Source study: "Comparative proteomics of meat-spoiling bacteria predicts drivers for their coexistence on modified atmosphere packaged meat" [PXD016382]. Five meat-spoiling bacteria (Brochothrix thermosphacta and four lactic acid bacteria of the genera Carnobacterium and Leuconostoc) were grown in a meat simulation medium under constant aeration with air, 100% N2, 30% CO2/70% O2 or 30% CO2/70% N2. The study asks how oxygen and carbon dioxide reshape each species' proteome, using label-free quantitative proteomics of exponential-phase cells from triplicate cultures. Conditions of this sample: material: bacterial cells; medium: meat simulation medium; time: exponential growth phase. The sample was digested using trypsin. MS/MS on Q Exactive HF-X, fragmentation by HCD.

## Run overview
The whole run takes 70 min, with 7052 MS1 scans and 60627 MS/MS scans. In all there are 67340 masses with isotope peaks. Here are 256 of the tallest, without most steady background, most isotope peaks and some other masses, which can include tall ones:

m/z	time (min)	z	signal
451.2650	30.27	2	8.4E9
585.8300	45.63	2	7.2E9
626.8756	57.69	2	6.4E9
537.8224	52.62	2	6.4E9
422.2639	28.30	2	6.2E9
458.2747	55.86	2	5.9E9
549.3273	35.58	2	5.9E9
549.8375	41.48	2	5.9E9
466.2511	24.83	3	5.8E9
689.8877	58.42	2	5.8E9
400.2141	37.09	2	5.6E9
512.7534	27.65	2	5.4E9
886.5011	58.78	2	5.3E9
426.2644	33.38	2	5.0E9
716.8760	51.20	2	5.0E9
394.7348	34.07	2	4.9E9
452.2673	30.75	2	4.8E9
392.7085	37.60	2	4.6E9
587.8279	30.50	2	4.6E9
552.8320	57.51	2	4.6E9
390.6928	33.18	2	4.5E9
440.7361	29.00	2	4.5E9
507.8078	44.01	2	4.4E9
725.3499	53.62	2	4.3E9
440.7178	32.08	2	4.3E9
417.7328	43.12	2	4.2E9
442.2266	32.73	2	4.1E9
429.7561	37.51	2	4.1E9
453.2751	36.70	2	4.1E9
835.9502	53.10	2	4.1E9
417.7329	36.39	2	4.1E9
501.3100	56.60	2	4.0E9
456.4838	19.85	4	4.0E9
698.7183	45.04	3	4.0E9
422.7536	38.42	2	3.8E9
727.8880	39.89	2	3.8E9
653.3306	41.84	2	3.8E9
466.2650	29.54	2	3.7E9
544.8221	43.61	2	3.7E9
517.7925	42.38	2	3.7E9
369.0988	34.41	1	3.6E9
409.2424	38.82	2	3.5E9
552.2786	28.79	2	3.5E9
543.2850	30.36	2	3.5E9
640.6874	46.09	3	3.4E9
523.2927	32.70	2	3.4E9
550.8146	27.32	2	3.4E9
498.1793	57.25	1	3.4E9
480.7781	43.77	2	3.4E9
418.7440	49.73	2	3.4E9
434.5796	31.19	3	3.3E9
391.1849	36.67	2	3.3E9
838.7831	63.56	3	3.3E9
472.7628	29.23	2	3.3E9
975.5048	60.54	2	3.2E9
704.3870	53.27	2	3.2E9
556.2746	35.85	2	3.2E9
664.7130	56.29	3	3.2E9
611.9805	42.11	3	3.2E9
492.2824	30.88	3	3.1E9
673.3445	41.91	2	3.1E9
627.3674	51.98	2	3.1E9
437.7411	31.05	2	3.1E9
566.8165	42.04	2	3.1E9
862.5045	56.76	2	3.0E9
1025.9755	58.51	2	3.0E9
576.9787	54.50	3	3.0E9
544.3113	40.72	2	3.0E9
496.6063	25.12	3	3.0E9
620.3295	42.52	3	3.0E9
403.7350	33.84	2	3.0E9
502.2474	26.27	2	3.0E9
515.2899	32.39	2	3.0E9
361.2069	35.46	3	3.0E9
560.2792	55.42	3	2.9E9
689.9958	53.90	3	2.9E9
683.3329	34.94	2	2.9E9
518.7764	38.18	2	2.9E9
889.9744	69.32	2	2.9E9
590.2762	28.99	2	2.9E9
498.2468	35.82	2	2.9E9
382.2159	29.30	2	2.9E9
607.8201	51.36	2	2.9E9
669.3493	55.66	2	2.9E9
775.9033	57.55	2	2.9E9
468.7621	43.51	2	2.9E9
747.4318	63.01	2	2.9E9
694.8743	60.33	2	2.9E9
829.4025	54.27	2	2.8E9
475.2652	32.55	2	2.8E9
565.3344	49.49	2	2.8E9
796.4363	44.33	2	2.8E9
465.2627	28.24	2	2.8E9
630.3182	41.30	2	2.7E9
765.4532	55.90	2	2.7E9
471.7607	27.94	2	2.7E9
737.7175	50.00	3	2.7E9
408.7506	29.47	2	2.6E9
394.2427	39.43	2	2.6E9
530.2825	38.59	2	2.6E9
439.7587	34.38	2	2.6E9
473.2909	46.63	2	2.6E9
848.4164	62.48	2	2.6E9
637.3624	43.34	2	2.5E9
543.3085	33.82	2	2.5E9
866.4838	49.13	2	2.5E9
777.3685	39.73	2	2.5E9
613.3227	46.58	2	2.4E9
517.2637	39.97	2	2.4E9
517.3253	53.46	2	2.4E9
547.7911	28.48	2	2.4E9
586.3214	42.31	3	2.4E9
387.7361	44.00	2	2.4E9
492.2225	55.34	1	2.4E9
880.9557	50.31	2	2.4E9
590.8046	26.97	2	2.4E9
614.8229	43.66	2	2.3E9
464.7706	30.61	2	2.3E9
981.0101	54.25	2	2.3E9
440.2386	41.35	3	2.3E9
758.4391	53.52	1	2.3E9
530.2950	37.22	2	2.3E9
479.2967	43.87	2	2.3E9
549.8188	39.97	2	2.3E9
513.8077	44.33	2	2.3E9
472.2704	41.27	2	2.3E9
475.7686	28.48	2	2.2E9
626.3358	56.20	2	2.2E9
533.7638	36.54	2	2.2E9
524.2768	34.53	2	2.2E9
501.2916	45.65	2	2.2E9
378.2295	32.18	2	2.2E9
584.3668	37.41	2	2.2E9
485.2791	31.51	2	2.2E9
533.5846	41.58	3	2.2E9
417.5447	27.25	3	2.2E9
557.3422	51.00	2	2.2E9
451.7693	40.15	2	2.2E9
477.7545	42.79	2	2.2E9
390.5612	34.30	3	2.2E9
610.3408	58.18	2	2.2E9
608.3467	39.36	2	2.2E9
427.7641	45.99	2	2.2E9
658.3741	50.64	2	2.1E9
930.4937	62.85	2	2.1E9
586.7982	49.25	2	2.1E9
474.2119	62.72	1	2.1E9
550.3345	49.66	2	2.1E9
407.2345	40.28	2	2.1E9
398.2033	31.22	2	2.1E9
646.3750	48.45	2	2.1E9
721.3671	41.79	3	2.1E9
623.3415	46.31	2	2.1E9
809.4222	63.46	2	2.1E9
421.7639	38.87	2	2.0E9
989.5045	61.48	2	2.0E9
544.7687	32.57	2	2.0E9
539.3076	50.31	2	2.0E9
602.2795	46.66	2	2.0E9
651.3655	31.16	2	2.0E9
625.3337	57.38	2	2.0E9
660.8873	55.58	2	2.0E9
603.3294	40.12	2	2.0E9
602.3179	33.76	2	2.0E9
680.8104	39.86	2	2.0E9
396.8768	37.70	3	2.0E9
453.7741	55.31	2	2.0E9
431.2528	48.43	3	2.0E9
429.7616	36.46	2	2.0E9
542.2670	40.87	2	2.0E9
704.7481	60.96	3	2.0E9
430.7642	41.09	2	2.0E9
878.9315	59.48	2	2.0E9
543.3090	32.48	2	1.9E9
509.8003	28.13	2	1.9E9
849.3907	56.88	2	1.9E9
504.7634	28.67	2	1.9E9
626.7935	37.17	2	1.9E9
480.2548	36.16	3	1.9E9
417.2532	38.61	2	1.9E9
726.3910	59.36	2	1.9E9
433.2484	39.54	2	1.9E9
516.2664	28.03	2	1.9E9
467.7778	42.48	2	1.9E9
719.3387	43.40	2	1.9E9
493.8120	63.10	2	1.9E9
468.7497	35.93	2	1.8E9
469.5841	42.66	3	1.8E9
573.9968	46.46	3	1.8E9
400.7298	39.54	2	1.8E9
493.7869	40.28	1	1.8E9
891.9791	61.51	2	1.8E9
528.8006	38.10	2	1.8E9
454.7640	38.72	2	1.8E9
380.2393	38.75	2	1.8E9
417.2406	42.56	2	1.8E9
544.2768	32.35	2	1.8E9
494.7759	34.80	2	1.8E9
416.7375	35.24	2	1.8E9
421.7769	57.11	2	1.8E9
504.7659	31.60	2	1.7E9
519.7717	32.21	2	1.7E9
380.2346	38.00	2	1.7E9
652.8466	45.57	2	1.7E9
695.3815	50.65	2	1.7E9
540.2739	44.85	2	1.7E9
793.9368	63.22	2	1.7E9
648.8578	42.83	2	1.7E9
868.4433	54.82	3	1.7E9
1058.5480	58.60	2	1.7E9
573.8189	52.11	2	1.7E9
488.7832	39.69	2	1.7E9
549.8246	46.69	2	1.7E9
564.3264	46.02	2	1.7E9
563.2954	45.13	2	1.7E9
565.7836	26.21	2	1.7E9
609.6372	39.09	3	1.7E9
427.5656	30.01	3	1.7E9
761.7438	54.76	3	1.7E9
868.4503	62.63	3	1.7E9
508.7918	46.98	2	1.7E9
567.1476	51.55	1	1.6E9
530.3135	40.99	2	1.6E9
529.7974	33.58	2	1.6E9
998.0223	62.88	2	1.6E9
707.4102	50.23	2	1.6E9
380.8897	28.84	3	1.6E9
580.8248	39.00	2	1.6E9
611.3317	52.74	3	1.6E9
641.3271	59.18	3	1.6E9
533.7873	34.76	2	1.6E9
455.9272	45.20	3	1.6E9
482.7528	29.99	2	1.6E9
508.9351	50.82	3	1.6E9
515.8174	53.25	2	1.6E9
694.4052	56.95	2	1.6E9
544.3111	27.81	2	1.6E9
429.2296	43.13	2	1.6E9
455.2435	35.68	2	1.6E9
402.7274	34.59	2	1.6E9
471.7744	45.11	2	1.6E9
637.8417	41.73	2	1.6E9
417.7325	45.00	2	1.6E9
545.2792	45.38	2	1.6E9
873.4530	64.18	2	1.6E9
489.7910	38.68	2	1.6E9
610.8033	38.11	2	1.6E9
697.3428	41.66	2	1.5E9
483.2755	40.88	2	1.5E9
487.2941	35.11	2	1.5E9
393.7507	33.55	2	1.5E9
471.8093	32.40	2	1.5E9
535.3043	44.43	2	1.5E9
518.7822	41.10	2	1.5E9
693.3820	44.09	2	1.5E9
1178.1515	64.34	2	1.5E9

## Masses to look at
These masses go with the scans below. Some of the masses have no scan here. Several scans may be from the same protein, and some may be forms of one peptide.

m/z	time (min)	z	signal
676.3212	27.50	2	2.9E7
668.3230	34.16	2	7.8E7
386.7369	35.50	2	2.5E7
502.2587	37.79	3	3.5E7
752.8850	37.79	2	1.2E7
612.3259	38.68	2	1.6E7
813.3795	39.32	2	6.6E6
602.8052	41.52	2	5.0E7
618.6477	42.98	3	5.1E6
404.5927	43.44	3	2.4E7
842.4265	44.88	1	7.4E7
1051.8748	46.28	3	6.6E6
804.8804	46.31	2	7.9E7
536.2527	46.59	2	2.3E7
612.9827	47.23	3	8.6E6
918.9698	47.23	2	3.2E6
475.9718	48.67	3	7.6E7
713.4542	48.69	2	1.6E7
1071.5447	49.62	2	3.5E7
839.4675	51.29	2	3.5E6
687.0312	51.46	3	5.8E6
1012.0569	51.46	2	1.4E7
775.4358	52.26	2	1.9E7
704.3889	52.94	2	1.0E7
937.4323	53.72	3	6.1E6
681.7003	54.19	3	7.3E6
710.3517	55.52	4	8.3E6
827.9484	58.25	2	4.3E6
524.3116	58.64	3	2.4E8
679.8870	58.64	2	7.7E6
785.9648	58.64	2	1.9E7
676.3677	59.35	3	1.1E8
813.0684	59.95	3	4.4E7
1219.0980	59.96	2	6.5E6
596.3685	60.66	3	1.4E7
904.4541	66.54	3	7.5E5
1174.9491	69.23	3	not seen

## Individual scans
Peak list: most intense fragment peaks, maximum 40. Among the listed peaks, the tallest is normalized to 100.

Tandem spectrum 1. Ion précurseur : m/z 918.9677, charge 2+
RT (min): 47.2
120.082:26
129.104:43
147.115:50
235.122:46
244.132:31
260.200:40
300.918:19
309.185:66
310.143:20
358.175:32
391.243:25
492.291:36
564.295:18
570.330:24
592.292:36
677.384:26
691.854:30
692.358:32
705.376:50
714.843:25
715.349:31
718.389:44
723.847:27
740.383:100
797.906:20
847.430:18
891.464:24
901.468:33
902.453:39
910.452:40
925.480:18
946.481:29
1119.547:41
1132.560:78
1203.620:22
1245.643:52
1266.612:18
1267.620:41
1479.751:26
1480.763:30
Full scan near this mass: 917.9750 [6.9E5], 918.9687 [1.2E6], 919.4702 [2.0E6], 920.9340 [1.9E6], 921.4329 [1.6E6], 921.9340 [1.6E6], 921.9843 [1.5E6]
Leading candidate: SGVNPHLWNNPETMIK [0.99]
Peak identities:
147.115 y1
260.200 y2
391.243 y3
492.291 y4
718.389 y6
946.481 y8
1132.560 y9
1245.643 y10
691.854 y11²⁺
1479.751 y12
740.383 y12²⁺
244.132 b3
358.175 b4
592.292 b6
705.376 b7
891.464 b8
1119.547 b10
723.847 b13²⁺
129.104 y1-H2O
714.843 b13-H2O²⁺
564.295 a6
677.384 a7
910.452 prec-NH3²⁺
235.122 internal PH
692.358 y11²⁺ M+1
715.349 b13-H2O²⁺ M+1
1480.763 y12 M+1

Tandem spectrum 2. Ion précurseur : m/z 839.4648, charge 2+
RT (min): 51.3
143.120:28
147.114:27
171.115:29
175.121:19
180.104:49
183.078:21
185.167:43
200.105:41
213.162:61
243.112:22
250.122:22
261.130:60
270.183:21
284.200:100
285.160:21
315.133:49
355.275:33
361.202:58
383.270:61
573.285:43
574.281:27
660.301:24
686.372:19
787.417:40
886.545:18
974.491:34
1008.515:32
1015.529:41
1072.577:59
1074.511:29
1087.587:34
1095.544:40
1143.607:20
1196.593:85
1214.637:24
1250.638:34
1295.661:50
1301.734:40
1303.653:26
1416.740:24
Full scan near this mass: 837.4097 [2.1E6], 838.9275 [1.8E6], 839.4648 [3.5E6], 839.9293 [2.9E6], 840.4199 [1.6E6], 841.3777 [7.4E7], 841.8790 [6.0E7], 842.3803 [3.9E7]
Leading candidate: LVAVVTSGDFEVNTVK [0.90]
Peak identities:
147.114 y1
1008.515 y9
1095.544 y10
1196.593 y11
1295.661 y12
213.162 b2
284.200 b3
383.270 b4
185.167 a2
355.275 a4
270.183 internal VAV

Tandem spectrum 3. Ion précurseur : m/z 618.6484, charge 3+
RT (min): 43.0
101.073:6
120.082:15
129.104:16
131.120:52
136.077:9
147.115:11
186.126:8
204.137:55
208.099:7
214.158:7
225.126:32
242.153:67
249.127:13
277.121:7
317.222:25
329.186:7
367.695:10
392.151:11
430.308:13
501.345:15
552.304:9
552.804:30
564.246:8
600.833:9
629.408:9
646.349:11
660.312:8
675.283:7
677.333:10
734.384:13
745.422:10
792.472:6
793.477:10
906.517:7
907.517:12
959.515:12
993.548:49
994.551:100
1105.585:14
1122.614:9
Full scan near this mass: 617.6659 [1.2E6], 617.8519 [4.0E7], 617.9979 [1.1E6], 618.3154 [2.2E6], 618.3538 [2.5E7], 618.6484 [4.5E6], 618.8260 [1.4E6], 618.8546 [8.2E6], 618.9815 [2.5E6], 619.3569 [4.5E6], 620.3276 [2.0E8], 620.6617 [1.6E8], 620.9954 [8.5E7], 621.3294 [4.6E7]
Leading candidate: SGVNPHLWNNPETM(+15.99)IK via the M+1 peak [0.30]
Peak identities:
147.115 y1
734.384 y6
367.695 y6²⁺
129.104 y1-H2O

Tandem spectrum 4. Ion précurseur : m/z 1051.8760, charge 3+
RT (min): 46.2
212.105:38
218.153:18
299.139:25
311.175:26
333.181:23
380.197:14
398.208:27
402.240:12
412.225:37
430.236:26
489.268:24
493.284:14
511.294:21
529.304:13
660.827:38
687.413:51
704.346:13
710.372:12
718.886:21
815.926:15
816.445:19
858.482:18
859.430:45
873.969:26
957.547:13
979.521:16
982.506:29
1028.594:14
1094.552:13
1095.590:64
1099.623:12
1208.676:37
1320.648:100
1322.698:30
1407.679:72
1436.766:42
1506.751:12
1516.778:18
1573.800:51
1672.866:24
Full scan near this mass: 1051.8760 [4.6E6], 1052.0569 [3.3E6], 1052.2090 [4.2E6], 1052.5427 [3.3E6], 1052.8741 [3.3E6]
Leading candidate: TVVGSHGTATAIINNPNVSPEDYEPTTAVAK [0.90]
Peak identities:
218.153 y2
687.413 y7
979.521 y9
1094.552 y10
1320.648 y12
660.827 y12²⁺
1407.679 y13
704.346 y13²⁺
1506.751 y14
859.430 y16²⁺
982.506 b11
1095.590 b12
1208.676 b13
1436.766 b15
718.886 b15²⁺
873.969 b18²⁺
710.372 b15-NH3²⁺
815.926 b17-NH3²⁺
212.105 internal NP
311.175 internal PNV
398.208 internal PNVS

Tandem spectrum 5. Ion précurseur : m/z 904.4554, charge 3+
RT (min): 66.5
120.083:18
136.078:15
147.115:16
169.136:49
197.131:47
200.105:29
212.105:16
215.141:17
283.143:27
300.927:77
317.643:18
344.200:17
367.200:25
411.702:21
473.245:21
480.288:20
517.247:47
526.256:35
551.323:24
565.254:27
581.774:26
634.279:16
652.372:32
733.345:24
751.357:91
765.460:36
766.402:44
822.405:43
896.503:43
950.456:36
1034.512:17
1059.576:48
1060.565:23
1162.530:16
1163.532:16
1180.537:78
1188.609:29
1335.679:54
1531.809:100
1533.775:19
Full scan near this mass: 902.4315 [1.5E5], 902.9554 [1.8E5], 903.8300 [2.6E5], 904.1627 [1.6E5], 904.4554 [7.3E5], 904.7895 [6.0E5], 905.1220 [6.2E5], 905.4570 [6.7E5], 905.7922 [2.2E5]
Leading candidate: HANNQSVAQTEPVFEYMLTALGYK [0.99]
Peak identities:
147.115 y1
367.200 y3
480.288 y4
551.323 y5
652.372 y6
765.460 y7
896.503 y8
1059.576 y9
1188.609 y10
1335.679 y11
1531.809 y13
766.402 y13²⁺
565.254 b5
751.357 b7
411.702 b8²⁺
950.456 b9
526.256 b10²⁺
1180.537 b11
822.405 y14-NH3²⁺
634.279 b6-H2O
317.643 b6-H2O²⁺
733.345 b7-H2O
517.247 b10-H2O²⁺
1162.530 b11-H2O
1163.532 b11-NH3
581.774 b11-H2O²⁺
169.136 internal PV-CO
197.131 internal PV
200.105 internal AQ
215.141 internal LT
344.200 internal PVF
473.245 internal EPVF
120.083 imm F
136.078 imm Y

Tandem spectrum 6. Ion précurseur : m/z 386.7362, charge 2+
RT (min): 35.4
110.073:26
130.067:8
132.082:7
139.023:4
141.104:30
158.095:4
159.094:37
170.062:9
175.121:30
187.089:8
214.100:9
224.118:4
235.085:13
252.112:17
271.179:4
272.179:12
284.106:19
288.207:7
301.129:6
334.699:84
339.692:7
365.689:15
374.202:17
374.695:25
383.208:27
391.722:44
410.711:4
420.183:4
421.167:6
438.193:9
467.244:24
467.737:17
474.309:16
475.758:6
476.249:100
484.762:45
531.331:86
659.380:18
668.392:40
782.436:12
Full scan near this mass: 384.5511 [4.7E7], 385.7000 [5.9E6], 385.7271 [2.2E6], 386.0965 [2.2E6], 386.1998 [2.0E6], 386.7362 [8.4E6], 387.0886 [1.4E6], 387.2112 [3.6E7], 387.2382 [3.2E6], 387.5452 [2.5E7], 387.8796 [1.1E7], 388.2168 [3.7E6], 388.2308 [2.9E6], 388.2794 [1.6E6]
Leading candidate: IGENVLK [0.60]
Peak identities:
659.380 y6

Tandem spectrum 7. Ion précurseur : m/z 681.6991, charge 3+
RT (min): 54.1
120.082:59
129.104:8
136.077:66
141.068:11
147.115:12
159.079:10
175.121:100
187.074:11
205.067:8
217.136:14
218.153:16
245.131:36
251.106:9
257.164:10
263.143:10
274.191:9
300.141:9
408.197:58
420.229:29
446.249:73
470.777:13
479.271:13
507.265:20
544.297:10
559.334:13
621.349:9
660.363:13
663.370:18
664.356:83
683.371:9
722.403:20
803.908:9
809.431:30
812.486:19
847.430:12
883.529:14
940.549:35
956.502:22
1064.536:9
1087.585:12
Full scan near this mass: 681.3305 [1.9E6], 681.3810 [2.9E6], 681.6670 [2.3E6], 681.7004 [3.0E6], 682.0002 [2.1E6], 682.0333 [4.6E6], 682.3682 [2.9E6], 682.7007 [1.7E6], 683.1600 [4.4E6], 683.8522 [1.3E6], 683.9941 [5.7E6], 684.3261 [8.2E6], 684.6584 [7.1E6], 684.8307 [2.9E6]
Leading candidate: AGFIRPVAAGM(+15.99)FSYLPMAK [0.99]
Peak identities:
147.115 y1
218.153 y2
446.249 y4
559.334 y5
722.403 y6
809.431 y7
956.502 y8
812.486 b8
883.529 b9
940.549 b10
470.777 b10²⁺
1087.585 b11
544.297 b11²⁺
129.104 y1-H2O
660.363 prec-CH4SO³⁺
205.067 internal GM(+15.99)
251.106 internal SY
300.141 internal PMA
120.082 imm F
136.077 imm Y

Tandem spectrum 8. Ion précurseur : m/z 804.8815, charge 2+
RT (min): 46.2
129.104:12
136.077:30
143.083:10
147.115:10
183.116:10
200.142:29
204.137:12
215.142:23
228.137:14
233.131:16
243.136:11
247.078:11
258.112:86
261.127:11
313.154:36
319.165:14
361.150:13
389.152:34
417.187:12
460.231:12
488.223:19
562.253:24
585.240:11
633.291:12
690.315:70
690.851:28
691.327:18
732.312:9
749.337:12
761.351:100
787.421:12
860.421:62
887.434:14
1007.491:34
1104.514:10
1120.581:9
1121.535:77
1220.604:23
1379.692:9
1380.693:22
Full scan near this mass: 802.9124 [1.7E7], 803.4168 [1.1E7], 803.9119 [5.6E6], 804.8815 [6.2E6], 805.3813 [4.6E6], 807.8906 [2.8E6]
Leading candidate: AADMVNFVAGANEDGK [0.99]
Peak identities:
147.115 y1
204.137 y2
319.165 y3
562.253 y5
633.291 y6
690.315 y7
761.351 y8
860.421 y9
1007.491 y10
1121.535 y11
1220.604 y12
143.083 b2
258.112 b3
389.152 b4
488.223 b5
749.337 b7
129.104 y1-H2O
1104.514 y11-NH3
585.240 b6-NH3
732.312 b7-NH3
460.231 a5
228.137 internal VAG
247.078 internal DM
417.187 internal ADMV

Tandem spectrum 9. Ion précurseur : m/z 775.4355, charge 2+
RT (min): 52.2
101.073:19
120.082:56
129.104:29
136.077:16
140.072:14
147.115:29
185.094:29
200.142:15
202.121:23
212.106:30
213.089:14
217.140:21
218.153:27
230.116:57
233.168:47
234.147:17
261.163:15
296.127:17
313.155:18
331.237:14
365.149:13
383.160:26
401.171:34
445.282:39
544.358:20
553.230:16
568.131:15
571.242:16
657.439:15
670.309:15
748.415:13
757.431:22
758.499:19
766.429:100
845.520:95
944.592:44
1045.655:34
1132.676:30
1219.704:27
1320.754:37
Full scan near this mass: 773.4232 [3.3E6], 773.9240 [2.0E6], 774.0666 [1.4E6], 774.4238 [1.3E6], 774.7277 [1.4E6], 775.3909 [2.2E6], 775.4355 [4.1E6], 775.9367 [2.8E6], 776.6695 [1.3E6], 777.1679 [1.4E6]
Leading candidate: QTTSSTVSTLVNLAK [0.65]; QTTSSTVSTIVNLAK [0.35]
Peak identities (best match):
147.115 y1
218.153 y2
331.237 y3
445.282 y4
544.358 y5
657.439 y6
845.520 y8
944.592 y9
1132.676 y11
1219.704 y12
1320.754 y13
230.116 b2
129.104 y1-H2O
200.142 y2-H2O
212.106 b2-H2O
213.089 b2-NH3
313.155 b3-H2O
401.171 b4-NH3
101.073 a1
202.121 a2
766.429 prec-H2O²⁺

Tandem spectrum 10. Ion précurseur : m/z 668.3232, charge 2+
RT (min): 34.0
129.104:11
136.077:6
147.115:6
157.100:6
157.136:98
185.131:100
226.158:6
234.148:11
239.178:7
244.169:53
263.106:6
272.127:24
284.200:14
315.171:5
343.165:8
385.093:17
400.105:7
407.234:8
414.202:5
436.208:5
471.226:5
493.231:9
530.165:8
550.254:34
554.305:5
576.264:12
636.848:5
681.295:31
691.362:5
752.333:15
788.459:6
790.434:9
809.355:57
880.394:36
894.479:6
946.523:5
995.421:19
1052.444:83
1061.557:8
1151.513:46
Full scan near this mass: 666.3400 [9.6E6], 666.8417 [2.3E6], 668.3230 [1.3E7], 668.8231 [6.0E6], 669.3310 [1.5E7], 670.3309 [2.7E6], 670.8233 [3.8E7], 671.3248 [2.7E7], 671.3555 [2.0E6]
Leading candidate: AIVGDAGAMGGSDSK [0.99]
Peak identities:
147.115 y1
234.148 y2
436.208 y4
493.231 y5
550.254 y6
681.295 y7
752.333 y8
809.355 y9
880.394 y10
995.421 y11
1052.444 y12
1151.513 y13
576.264 y13²⁺
185.131 b2
284.200 b3
129.104 y1-H2O
157.136 a2
157.100 internal VG
272.127 internal VGD
343.165 internal VGDA
Likely also present: M(+15.99)KDGVVIMNASR (2+), giving y6 691.362, y7 790.434, y9 946.523, y10 1061.557

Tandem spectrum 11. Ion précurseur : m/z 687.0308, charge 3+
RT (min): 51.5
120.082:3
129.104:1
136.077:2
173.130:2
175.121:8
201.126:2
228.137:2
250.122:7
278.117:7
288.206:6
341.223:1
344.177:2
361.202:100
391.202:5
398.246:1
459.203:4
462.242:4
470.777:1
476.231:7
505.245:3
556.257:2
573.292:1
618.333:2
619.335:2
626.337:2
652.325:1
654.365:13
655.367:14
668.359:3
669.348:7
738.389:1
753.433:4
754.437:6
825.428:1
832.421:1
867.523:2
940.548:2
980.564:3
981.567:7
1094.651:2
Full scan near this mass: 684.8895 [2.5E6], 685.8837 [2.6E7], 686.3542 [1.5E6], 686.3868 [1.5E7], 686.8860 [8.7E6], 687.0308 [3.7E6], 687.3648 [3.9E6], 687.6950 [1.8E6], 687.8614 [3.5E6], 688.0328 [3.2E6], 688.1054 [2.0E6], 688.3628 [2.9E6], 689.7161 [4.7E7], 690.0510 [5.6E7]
Relative to scan 7, this peptide measures about 16.00 Da heavier. The peaks in common include that scan's b10 and b10²⁺. Shifted by that mass: scan 7's y4 to 462.242, y6 to 738.389, y7 to 825.428.
Leading candidate: AGFIRPVAAGM(+15.99)FSYLPM(+15.99)AK [0.60]
Peak identities:
462.242 y4
738.389 y6
825.428 y7
940.548 b10
470.777 b10²⁺
129.104 y1-H2O
201.126 y2-NH3
398.246 y4-CH4SO
120.082 imm F
136.077 imm Y

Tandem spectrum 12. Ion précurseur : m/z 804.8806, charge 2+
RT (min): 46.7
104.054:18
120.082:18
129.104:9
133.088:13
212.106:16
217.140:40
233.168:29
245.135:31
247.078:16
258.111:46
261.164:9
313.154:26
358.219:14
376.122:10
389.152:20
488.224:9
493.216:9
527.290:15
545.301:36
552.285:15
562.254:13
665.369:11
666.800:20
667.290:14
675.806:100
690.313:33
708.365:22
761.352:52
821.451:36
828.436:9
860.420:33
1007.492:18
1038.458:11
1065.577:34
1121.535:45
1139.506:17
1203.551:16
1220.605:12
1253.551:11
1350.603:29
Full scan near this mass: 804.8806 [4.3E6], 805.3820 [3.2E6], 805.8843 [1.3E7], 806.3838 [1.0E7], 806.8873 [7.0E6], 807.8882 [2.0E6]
Same precursor as scan 8 and at about the same time. The peaks in common include that scan's b5, y5, y7, y8, y9, y10, y11 and y12.
Leading candidate: AADMVNFVAGANEDGK [0.99]
Peak identities:
562.254 y5
690.313 y7
761.352 y8
860.420 y9
1007.492 y10
1121.535 y11
1220.605 y12
258.111 b3
389.152 b4
488.224 b5
129.104 y1-H2O
104.054 imm M
120.082 imm F

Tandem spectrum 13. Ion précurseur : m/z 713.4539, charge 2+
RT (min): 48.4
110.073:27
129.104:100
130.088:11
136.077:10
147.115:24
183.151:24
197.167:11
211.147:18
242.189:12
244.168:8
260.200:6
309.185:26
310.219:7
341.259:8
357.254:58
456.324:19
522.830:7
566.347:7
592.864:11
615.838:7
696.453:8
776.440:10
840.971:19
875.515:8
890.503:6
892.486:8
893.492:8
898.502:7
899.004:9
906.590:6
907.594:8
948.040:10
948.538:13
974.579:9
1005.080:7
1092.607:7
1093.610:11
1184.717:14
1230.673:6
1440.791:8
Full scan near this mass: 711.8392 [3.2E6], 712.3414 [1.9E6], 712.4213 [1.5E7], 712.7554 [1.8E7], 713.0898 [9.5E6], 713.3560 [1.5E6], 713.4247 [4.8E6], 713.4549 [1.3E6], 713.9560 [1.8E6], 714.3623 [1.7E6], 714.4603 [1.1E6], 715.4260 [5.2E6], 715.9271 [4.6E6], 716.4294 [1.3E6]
Leading candidate: KLPLVVYQIQPK [0.99]
Peak identities:
147.115 y1
244.168 y2
776.440 y6
875.515 y7
974.579 y8
1184.717 y10
592.864 y10²⁺
242.189 b2
129.104 y1-H2O
130.088 y1-NH3
310.219 internal PLV
136.077 imm Y

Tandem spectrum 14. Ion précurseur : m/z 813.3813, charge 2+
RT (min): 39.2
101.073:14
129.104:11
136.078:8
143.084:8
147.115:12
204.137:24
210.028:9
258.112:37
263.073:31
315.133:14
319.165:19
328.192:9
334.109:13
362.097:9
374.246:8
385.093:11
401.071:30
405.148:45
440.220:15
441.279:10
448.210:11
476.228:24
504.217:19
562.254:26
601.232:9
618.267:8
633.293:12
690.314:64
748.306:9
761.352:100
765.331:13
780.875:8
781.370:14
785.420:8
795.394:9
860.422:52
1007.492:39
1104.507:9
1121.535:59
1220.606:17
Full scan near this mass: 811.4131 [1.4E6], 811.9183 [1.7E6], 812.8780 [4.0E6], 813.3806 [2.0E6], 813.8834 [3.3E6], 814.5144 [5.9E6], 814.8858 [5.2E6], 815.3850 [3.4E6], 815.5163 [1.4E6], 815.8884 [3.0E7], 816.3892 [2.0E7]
Leading candidate: AADM(+15.99)VNFVAGANEDGK via the M+1 peak [0.99]
Peak identities:
147.115 y1
204.137 y2
319.165 y3
448.210 y4
562.254 y5
633.293 y6
690.314 y7
761.352 y8
860.422 y9
1007.492 y10
1121.535 y11
1220.606 y12
143.084 b2
258.112 b3
405.148 b4
504.217 b5
618.267 b6
765.331 b7
129.104 y1-H2O
1104.507 y11-NH3
440.220 b5-CH4SO
601.232 b6-NH3
748.306 b7-NH3
780.875 prec-CH4SO²⁺
263.073 internal DM(+15.99)
315.133 internal ANE
334.109 internal ADM(+15.99)
781.370 prec-CH4SO²⁺ M+1

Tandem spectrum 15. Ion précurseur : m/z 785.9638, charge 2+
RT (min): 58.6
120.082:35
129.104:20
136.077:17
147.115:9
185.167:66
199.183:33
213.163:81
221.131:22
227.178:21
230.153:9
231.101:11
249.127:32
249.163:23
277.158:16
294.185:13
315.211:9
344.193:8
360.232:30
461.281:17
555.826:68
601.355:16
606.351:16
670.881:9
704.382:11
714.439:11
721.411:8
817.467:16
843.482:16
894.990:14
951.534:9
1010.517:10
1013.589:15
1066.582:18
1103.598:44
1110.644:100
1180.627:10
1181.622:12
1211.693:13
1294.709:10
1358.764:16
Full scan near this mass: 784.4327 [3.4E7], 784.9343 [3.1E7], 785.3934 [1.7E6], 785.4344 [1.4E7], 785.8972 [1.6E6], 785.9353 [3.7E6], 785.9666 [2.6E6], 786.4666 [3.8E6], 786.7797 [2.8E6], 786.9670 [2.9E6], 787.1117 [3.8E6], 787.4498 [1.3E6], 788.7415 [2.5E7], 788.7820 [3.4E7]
Leading candidate: LVFTPGIEIGHIFK [0.99]
Peak identities:
147.115 y1
294.185 y2
601.355 y5
714.439 y6
843.482 y7
1013.589 y9
1110.644 y10
555.826 y10²⁺
1211.693 y11
606.351 y11²⁺
1358.764 y12
213.163 b2
360.232 b3
461.281 b4
129.104 y1-H2O
277.158 y2-NH3
670.881 y12-H2O²⁺
185.167 a2
221.131 internal FT-CO
249.127 internal FT
120.082 imm F

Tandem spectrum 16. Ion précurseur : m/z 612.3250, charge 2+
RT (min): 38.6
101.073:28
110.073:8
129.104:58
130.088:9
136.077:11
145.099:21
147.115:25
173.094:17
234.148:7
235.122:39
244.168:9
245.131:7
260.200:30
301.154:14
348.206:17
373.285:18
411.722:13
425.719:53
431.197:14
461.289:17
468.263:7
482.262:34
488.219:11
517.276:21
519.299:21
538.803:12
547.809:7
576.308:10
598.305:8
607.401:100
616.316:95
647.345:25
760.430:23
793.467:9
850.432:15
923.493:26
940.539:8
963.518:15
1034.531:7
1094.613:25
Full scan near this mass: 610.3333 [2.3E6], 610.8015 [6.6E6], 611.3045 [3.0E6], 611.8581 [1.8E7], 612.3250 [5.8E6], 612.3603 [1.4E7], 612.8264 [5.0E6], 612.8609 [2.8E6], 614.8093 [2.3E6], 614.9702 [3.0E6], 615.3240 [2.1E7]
Leading candidate: TAQYLADNLSK [0.99]
Peak identities:
147.115 y1
234.148 y2
576.308 y5
647.345 y6
760.430 y7
923.493 y8
173.094 b2
301.154 b3
129.104 y1-H2O
130.088 y1-NH3
1034.531 y9-NH3
517.276 y9-H2O²⁺
145.099 a2
101.073 imm Q
136.077 imm Y
Likely also present: KGPFADPHLLK (2+), giving y2 260.200, y3 373.285, y5 607.401, b6 616.316, y7 793.467, b8 850.432, y8 940.539, b9 963.518, y10 1094.613

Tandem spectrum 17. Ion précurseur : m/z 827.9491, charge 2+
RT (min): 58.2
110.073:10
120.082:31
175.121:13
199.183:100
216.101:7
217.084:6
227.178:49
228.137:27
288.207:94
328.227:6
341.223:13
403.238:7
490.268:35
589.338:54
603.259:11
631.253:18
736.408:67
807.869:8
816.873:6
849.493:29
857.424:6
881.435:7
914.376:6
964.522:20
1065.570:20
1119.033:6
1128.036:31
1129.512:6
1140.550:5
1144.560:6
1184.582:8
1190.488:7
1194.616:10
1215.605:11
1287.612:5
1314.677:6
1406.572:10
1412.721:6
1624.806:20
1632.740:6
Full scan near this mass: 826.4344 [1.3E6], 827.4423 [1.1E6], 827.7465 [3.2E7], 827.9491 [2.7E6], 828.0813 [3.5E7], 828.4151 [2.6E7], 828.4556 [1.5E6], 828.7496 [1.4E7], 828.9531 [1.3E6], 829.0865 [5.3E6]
Leading candidate: INIVASTDFYAELAK [0.90]
Peak identities:
1144.560 y10
1215.605 y11
1314.677 y12
228.137 b2
341.223 b3
120.082 imm F

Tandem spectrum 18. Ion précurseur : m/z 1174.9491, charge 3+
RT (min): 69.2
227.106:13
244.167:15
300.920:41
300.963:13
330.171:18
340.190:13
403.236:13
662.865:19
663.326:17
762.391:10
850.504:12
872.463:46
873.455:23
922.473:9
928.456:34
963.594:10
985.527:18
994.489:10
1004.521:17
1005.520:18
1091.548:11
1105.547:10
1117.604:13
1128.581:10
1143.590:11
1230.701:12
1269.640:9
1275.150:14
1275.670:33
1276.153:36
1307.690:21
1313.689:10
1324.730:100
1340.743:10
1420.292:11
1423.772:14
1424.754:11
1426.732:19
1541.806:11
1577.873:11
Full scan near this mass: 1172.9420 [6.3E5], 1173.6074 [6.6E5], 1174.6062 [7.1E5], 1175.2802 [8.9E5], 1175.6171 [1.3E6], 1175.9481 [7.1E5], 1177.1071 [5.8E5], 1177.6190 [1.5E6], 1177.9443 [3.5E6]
Leading candidate: IENIIREEMNAIDANEMLVPEILPAELWEK [0.60]
Peak identities:
872.463 y7
985.527 y8
1324.730 y11
662.865 y11²⁺
1423.772 y12
1128.581 b9
1426.732 b12
928.456 b16²⁺
1269.640 b22²⁺
1307.690 y11-NH3
762.391 b13-H2O²⁺
1091.548 b19-NH3²⁺
227.106 internal PE
340.190 internal PEI

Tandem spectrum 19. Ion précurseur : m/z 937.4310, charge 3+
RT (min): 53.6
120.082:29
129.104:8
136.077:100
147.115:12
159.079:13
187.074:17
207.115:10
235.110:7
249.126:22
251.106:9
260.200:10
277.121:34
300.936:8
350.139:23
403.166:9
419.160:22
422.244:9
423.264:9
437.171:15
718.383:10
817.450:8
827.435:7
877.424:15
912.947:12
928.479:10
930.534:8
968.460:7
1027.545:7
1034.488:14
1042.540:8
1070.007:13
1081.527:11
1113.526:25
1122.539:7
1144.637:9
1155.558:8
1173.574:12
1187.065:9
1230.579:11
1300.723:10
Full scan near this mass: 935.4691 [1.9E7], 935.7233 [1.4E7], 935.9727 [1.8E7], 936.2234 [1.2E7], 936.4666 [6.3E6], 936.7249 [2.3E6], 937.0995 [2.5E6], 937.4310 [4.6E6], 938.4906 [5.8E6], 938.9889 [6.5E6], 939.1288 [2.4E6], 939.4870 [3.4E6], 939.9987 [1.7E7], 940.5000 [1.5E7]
Leading candidate: DAYSFSADQAGLDQAFHNM(+15.99)ETAYIK via the M+1 peak [0.98]
Peak identities:
147.115 y1
260.200 y2
423.264 y3
1122.539 y9
877.424 y15²⁺
912.947 y16²⁺
1034.488 y18²⁺
1070.007 y19²⁺
1113.526 y20²⁺
1187.065 y21²⁺
1230.579 y22²⁺
187.074 b2
350.139 b3
437.171 b4
129.104 y1-H2O
968.460 y17-NH3²⁺
1081.527 y20-CH4SO²⁺
419.160 b4-H2O
159.079 a2
207.115 internal AY-CO
235.110 internal AY
251.106 internal YS
120.082 imm F
136.077 imm Y

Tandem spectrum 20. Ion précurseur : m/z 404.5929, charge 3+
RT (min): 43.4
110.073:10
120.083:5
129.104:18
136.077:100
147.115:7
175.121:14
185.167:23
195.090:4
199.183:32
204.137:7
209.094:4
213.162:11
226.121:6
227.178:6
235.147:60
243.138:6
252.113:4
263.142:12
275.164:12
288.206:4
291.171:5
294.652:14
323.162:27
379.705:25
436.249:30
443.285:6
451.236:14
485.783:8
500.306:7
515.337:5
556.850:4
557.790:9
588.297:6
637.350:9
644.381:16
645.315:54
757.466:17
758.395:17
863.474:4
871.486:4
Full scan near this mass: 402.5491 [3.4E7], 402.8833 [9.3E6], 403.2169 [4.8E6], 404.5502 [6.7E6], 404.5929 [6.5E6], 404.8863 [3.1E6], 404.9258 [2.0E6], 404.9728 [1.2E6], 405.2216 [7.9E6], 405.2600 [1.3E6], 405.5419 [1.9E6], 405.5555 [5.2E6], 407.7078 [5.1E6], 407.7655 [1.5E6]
Leading candidate: VLNKIENIIR [0.99]
Peak identities:
175.121 y1
288.206 y2
515.337 y4
644.381 y5
757.466 y6
443.285 y7²⁺
500.306 y8²⁺
556.850 y9²⁺
213.162 b2
185.167 a2

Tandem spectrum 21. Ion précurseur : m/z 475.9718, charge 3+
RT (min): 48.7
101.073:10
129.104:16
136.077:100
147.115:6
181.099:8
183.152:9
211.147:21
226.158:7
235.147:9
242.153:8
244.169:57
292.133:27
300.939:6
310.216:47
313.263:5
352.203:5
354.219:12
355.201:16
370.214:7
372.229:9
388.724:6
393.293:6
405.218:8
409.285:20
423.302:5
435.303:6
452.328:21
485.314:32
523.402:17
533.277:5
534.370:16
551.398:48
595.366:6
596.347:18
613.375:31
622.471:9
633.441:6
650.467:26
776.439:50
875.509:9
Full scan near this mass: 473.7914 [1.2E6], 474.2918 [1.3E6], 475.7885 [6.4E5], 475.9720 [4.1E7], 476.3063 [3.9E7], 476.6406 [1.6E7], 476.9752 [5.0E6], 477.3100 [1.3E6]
Same neutral mass as scan 13, at another charge and at about the same time. The peaks in common include scan 13's y1, y2, y6 and y7.
Leading candidate: KLPLVVYQIQPK [0.99]
Peak identities:
147.115 y1
244.169 y2
372.229 y3
485.314 y4
613.375 y5
776.439 y6
388.724 y6²⁺
875.509 y7
452.328 b4
551.398 b5
650.467 b6
129.104 y1-H2O
226.158 y2-H2O
354.219 y3-H2O
355.201 y3-NH3
596.347 y5-NH3
435.303 b4-NH3
534.370 b5-NH3
633.441 b6-NH3
523.402 a5
622.471 a6
183.152 internal LP-CO
211.147 internal LP
242.153 internal QI
292.133 internal YQ
310.216 internal PLV
370.214 internal QIQ
405.218 internal YQI
409.285 internal PLVV
423.302 internal LPLV
533.277 internal YQIQ
101.073 imm Q
136.077 imm Y

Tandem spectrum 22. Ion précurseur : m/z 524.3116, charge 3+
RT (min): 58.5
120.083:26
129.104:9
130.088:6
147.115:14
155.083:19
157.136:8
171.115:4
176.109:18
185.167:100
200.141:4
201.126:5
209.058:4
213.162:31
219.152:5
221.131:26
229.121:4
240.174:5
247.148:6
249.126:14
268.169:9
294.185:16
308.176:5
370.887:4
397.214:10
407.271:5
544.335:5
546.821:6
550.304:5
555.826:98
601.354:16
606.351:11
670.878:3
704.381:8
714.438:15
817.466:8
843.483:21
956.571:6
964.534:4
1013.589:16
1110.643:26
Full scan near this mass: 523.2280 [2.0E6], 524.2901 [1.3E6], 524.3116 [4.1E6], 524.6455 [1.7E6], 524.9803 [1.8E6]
Same neutral mass as scan 15, in a different charge state and at about the same time. Shared peaks include scan 15's y2, y5, y6, y7, y9, y10, y10²⁺ and y11²⁺.
Leading candidate: LVFTPGIEIGHIFK [0.99]
Peak identities:
147.115 y1
294.185 y2
407.271 y3
544.335 y4
601.354 y5
714.438 y6
843.483 y7
956.571 y8
1013.589 y9
1110.643 y10
555.826 y10²⁺
606.351 y11²⁺
213.162 b2
129.104 y1-H2O
130.088 y1-NH3
546.821 y10-H2O²⁺
670.878 y12-H2O²⁺
185.167 a2
155.083 internal PG
171.115 internal GI
219.152 internal VF-CO
221.131 internal FT-CO
247.148 internal VF
249.126 internal FT
268.169 internal PGI
308.176 internal IGH
397.214 internal PGIE
120.083 imm F

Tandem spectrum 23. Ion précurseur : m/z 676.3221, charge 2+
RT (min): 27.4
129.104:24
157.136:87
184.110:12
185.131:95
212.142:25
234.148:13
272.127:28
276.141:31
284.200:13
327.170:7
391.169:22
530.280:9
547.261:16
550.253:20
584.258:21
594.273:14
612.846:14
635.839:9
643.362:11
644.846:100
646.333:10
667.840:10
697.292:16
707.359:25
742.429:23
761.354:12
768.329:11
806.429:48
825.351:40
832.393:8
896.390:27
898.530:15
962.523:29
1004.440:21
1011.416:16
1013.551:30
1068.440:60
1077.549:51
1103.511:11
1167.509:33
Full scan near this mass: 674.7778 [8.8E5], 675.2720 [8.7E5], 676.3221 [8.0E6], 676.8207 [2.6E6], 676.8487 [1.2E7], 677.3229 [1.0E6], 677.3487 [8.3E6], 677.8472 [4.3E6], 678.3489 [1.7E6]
Relative to scan 10, this peptide measures about 16.00 Da heavier. Recurring here: that scan's b2, b3, y2 and y6. Shifted by that mass: scan 10's y7 to 697.292, y8 to 768.329, y9 to 825.351, y10 to 896.390, y11 to 1011.416.
Leading candidate: AIVGDAGAM(+15.99)GGSDSK [0.99]
Peak identities:
234.148 y2
550.253 y6
697.292 y7
768.329 y8
825.351 y9
896.390 y10
1011.416 y11
1068.440 y12
1167.509 y13
584.258 y13²⁺
185.131 b2
284.200 b3
129.104 y1-H2O
761.354 y9-CH4SO
832.393 y10-CH4SO
1004.440 y12-CH4SO
1103.511 y13-CH4SO
157.136 a2
272.127 internal VGD
Likely also present: M(+15.99)KDGVVIM(+15.99)NASR (2+), giving b2 276.141, b3 391.169, b5 547.261, y5 594.273, b6 646.333, y6 707.359, y7 806.429, y9 962.523, y10 1077.549

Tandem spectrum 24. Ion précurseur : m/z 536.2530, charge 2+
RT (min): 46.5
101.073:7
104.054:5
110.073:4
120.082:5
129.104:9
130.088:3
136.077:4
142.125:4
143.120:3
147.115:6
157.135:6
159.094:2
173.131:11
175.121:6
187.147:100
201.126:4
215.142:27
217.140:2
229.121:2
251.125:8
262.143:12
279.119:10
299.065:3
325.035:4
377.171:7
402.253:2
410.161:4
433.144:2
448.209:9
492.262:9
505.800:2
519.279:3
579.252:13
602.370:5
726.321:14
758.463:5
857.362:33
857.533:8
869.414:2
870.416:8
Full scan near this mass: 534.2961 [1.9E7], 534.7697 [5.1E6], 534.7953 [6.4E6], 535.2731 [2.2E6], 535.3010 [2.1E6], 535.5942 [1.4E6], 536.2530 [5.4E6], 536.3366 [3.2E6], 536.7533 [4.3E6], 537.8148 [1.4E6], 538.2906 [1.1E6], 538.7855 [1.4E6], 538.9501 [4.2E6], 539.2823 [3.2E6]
Leading candidate: TIMFMADDK [0.99]
Peak identities:
147.115 y1
262.143 y2
377.171 y3
448.209 y4
579.252 y5
726.321 y6
857.362 y7
215.142 b2
129.104 y1-H2O
130.088 y1-NH3
187.147 a2
251.125 internal MF-CO
279.119 internal MF
410.161 internal MFM
433.144 internal MADD
104.054 imm M
120.082 imm F

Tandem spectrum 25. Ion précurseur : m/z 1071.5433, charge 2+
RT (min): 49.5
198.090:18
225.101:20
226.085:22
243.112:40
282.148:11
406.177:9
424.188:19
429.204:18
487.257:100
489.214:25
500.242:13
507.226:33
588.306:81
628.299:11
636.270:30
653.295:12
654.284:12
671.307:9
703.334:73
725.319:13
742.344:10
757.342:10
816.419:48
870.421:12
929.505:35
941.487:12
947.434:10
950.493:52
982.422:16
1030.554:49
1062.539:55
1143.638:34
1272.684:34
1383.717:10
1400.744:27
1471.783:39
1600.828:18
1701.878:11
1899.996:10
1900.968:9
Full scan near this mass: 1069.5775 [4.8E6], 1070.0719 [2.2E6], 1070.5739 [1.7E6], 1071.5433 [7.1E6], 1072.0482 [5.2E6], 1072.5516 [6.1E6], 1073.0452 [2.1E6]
Leading candidate: QNPTTEAQELTLIDTPNEK [0.99]
Peak identities:
487.257 y4
588.306 y5
703.334 y6
816.419 y7
929.505 y8
1030.554 y9
1143.638 y10
1272.684 y11
1400.744 y12
1471.783 y13
1600.828 y14
1701.878 y15
950.493 y17²⁺
243.112 b2
671.307 b6
742.344 b7
1383.717 y12-NH3
941.487 y17-H2O²⁺
225.101 b2-H2O
226.085 b2-NH3
424.188 b4-NH3
653.295 b6-H2O
654.284 b6-NH3
725.319 b7-NH3
982.422 b9-NH3
1062.539 prec-H2O²⁺
429.204 internal PTTE
500.242 internal PTTEA
628.299 internal PTTEAQ

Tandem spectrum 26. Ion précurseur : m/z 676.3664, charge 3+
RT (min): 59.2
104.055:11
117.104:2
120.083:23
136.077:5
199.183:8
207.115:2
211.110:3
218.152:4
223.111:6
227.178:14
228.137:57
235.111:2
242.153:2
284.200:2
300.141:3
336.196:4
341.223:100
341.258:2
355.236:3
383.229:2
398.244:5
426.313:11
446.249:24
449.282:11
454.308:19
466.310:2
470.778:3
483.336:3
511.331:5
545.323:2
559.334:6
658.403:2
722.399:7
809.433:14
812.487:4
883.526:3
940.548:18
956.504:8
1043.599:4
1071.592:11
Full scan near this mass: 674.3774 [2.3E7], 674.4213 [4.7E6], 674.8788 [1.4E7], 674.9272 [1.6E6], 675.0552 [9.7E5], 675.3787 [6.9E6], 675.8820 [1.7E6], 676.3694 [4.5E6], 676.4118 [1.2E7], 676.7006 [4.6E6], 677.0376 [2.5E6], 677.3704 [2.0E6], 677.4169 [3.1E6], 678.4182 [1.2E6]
Relative to scan 7, the neutral mass is about 16.00 Da lighter. Shared peaks include that scan's b10, b10²⁺, y2, y4, y5, y6, y7 and y8. Shifted by that mass: that scan's b11 to 1071.592.
Leading candidate: AGFIRPVAAGMFSYLPMAK [0.99]
Peak identities:
218.152 y2
446.249 y4
559.334 y5
722.399 y6
809.433 y7
956.504 y8
545.323 b5
812.487 b8
883.526 b9
940.548 b10
470.778 b10²⁺
1071.592 b11
1043.599 a11
242.153 internal VAA
300.141 internal PMA
104.055 imm M
120.083 imm F
136.077 imm Y

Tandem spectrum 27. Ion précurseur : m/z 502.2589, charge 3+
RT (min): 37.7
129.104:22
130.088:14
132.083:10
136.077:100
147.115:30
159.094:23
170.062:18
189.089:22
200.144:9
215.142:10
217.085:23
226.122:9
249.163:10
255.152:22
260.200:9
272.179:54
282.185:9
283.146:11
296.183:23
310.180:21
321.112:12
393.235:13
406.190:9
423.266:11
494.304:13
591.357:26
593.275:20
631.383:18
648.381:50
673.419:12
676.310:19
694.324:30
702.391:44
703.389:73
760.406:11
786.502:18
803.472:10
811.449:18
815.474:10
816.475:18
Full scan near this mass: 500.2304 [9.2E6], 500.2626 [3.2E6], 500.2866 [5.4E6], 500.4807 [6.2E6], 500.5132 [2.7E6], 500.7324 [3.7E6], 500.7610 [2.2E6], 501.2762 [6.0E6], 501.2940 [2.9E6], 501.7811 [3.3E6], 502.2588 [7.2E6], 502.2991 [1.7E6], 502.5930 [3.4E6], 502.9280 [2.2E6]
Leading candidate: SGRYETYGPALYK [0.99]
Peak identities:
147.115 y1
310.180 y2
423.266 y3
494.304 y4
591.357 y5
296.183 y5²⁺
648.381 y6
811.449 y7
593.275 b5
694.324 b6
129.104 y1-H2O
130.088 y1-NH3
676.310 b6-H2O
226.122 internal GPA
282.185 internal PAL
136.077 imm Y

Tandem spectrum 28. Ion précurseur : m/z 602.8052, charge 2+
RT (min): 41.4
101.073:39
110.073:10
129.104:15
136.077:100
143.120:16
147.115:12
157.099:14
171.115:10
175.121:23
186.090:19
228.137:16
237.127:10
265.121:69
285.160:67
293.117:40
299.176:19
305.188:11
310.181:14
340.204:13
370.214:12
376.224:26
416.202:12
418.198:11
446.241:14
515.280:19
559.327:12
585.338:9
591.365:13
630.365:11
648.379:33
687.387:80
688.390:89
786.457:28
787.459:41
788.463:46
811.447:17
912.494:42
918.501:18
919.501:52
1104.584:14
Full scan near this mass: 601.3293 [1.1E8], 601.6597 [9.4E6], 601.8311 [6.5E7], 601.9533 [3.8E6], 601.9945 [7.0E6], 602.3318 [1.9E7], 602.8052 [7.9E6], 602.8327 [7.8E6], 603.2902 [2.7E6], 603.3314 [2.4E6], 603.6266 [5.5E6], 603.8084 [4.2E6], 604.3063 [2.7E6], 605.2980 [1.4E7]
Against scan 27, the neutral mass is about 300.16 Da lighter. Shared peaks include that scan's y1, y2, y6 and y7. Shifted by that mass: scan 27's b5 to 293.117 (b2 here).
Leading candidate: YETYGPALYK [0.99]
Peak identities:
147.115 y1
310.181 y2
648.379 y6
811.447 y7
912.494 y8
293.117 b2
129.104 y1-H2O
265.121 a2
136.077 imm Y
Likely also present: VGQMVGALAAER (2+), giving b2 157.099, y1 175.121, b3 285.160, b4 416.202, y4 446.241, y5 559.327, y6 630.365, y7 687.387, y8 786.457

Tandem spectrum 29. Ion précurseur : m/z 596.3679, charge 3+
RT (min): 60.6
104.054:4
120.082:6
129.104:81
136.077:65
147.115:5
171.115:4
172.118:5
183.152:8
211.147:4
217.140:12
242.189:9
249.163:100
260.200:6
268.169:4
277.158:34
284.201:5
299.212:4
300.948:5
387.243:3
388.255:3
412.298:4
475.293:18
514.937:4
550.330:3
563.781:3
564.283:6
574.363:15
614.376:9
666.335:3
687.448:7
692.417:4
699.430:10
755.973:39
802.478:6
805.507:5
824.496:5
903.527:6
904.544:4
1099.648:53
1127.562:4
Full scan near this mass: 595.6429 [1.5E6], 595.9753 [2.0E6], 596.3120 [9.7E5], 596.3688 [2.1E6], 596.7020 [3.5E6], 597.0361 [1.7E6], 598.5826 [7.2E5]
Leading candidate: YIIGLKPVTDLVSQLK [0.99]
Peak identities:
147.115 y1
260.200 y2
475.293 y4
574.363 y5
687.448 y6
802.478 y7
903.527 y8
1099.648 y10
550.330 y10²⁺
614.376 y11²⁺
699.430 y13²⁺
755.973 y14²⁺
277.158 b2
129.104 y1-H2O
242.189 y2-H2O
249.163 a2
171.115 internal IG
284.201 internal IIG
299.212 internal GLK
412.298 internal IGLK
136.077 imm Y

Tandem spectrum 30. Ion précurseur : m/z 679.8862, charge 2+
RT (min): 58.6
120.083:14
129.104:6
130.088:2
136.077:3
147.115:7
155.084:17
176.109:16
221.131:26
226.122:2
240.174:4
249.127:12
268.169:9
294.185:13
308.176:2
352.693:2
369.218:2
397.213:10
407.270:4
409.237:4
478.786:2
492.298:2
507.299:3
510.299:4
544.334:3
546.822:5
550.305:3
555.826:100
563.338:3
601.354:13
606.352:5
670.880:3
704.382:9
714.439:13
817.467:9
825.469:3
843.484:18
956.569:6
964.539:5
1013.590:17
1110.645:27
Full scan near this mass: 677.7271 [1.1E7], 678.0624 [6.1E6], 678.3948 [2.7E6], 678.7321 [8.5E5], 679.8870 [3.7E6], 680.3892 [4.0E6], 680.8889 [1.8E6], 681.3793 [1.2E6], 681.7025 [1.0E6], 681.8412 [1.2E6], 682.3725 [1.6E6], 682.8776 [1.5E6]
Relative to scan 22, the neutral mass is about 212.16 Da lighter. The two peak together, so the shorter may have broken off the longer in the ion source. Recurring here: scan 22's y5, y6, y7, y8, y9, y10, y10²⁺ and y11²⁺.
Leading candidate: FTPGIEIGHIFK [0.99]
Peak identities:
147.115 y1
294.185 y2
407.270 y3
544.334 y4
601.354 y5
714.439 y6
843.484 y7
956.569 y8
478.786 y8²⁺
1013.590 y9
507.299 y9²⁺
1110.645 y10
555.826 y10²⁺
606.352 y11²⁺
249.127 b2
129.104 y1-H2O
130.088 y1-NH3
825.469 y7-H2O
546.822 y10-H2O²⁺
221.131 a2
670.880 prec-H2O²⁺
155.084 internal PG
268.169 internal PGI
308.176 internal IGH
369.218 internal TPGI
397.213 internal PGIE
510.299 internal PGIEI
120.083 imm F

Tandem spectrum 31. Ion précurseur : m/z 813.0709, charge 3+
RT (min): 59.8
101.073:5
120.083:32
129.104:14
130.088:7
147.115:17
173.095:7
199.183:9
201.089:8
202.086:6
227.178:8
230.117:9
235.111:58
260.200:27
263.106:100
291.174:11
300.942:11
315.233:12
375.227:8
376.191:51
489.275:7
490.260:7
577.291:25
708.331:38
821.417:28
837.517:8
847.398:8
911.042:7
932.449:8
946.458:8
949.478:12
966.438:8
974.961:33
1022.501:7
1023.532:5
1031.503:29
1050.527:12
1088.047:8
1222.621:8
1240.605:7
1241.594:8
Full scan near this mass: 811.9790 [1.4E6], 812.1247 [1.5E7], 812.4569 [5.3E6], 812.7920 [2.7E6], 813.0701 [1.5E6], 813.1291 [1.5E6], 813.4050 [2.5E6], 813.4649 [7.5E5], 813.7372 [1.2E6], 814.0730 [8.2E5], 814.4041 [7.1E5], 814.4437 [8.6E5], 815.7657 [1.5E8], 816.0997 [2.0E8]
Leading candidate: DFILGPTHEETFTQLMSDDIK [0.99]
Peak identities:
147.115 y1
260.200 y2
375.227 y3
490.260 y4
577.291 y5
708.331 y6
821.417 y7
949.478 y8
1050.527 y9
847.398 y14²⁺
946.458 y16²⁺
974.961 y17²⁺
1031.503 y18²⁺
1088.047 y19²⁺
263.106 b2
376.191 b3
489.275 b4
1240.605 b11
129.104 y1-H2O
130.088 y1-NH3
932.449 y8-NH3
966.438 y17-NH3²⁺
1022.501 y18-H2O²⁺
235.111 a2
199.183 internal IL-CO
227.178 internal IL
230.117 internal TQ
101.073 imm Q
120.083 imm F

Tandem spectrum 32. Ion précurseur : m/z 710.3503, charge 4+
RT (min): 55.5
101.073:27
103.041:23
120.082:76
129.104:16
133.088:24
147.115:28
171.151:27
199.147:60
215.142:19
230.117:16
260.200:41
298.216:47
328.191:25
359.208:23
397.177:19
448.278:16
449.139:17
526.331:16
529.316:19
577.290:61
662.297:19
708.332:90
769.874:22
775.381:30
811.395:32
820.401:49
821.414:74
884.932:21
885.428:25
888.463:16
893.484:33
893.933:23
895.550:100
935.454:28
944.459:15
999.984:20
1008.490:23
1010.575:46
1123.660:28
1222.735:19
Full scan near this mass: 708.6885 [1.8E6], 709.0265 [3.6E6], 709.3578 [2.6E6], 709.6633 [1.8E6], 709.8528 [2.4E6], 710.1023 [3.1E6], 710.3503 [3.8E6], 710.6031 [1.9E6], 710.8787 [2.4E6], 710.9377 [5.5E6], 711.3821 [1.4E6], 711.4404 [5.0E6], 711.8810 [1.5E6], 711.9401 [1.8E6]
Leading candidate: QDRDFILGPTHEETFTQLMSDDIK via the M+2 peak [0.98]
Peak identities:
147.115 y1
260.200 y2
577.290 y5
708.332 y6
821.414 y7
662.297 b5
775.381 b6
888.463 b7
769.874 b13²⁺
820.401 b14²⁺
893.933 b15²⁺
944.459 b16²⁺
1008.490 b17²⁺
129.104 y1-H2O
811.395 b14-H2O²⁺
884.932 b15-H2O²⁺
885.428 b15-NH3²⁺
935.454 b16-H2O²⁺
999.984 b17-NH3²⁺
101.073 a1
230.117 internal TQ
449.139 internal MSDD
120.082 imm F

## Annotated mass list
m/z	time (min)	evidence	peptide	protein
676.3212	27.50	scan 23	AIVGDAGAM(+15.99)GGSDSK	proS
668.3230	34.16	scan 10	AIVGDAGAMGGSDSK	proS
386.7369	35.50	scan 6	IGENVLK (uncertain)	Zinc ABC transporter substrate-binding protein (A0AB35FZF7), if the peptide is right
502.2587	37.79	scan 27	SGRYETYGPALYK	proS
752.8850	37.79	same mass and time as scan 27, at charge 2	SGRYETYGPALYK	proS
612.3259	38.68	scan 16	TAQYLADNLSK	Zinc ABC transporter substrate-binding protein (A0AB35FZF7)
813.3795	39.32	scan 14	AADM(+15.99)VNFVAGANEDGK via the M+1 peak	proS
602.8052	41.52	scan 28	YETYGPALYK	proS
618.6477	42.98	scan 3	SGVNPHLWNNPETM(+15.99)IK via the M+1 peak (only a guess)	Zinc ABC transporter substrate-binding protein (A0AB35FZF7), if the peptide is right
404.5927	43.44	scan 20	VLNKIENIIR	proS
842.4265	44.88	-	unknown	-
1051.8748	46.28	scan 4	TVVGSHGTATAIINNPNVSPEDYEPTTAVAK	Zinc ABC transporter substrate-binding protein (A0AB35FZF7)
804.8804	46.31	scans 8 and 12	AADMVNFVAGANEDGK	proS
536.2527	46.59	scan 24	TIMFMADDK	proS
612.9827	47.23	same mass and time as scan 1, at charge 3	SGVNPHLWNNPETMIK	Zinc ABC transporter substrate-binding protein (A0AB35FZF7)
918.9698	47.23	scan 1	SGVNPHLWNNPETMIK	Zinc ABC transporter substrate-binding protein (A0AB35FZF7)
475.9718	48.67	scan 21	KLPLVVYQIQPK	proS
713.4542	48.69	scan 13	KLPLVVYQIQPK	proS
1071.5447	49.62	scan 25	QNPTTEAQELTLIDTPNEK	proS
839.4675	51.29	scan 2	LVAVVTSGDFEVNTVK	proS
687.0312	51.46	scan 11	AGFIRPVAAGM(+15.99)FSYLPM(+15.99)AK (uncertain)	proS, if the peptide is right
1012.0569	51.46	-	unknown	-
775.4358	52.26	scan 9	QTTSSTVSTLVNLAK (I or L uncertain)	Zinc ABC transporter substrate-binding protein (A0AB35FZF7)
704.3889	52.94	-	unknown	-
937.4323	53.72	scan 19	DAYSFSADQAGLDQAFHNM(+15.99)ETAYIK via the M+1 peak	proS
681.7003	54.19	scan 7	AGFIRPVAAGM(+15.99)FSYLPMAK	proS
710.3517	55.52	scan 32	QDRDFILGPTHEETFTQLMSDDIK via the M+2 peak	proS
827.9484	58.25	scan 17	INIVASTDFYAELAK	Zinc ABC transporter substrate-binding protein (A0AB35FZF7)
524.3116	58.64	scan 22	LVFTPGIEIGHIFK	proS
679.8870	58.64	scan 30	FTPGIEIGHIFK	proS
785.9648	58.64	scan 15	LVFTPGIEIGHIFK	proS
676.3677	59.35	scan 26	AGFIRPVAAGMFSYLPMAK	proS
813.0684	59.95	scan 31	DFILGPTHEETFTQLMSDDIK	proS
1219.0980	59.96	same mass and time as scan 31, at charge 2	DFILGPTHEETFTQLMSDDIK	proS
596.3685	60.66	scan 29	YIIGLKPVTDLVSQLK	Zinc ABC transporter substrate-binding protein (A0AB35FZF7)
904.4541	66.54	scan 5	HANNQSVAQTEPVFEYMLTALGYK	Zinc ABC transporter substrate-binding protein (A0AB35FZF7)
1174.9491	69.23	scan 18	IENIIREEMNAIDANEMLVPEILPAELWEK (uncertain)	proS, if the peptide is right

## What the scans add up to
- Scans 1, 4, 5, 9, 16, 17 and 29: 7 peptides of Zinc ABC transporter substrate-binding protein (KII88_05025, A0AB35FZF7). These scans cover residues 33-78, 121-147, 163-178, 180-203 and 244-258 of its 293 residues. Scans 3 and 6 may belong here too.
- Scans 2, 7, 8, 10, 12, 13, 14, 15, 19, 20, 21, 22, 23, 24, 25, 26, 27, 28, 30, 31 and 32: 15 peptides of Proline--tRNA ligase (proS, A0AB35G0Z0). These scans cover residues 29-47, 49-58, 83-95, 100-123, 127-138, 159-183, 194-208, 243-261, 280-304, 350-365 and 402-415 of its 571 residues. Scans 11 and 18 may belong here too.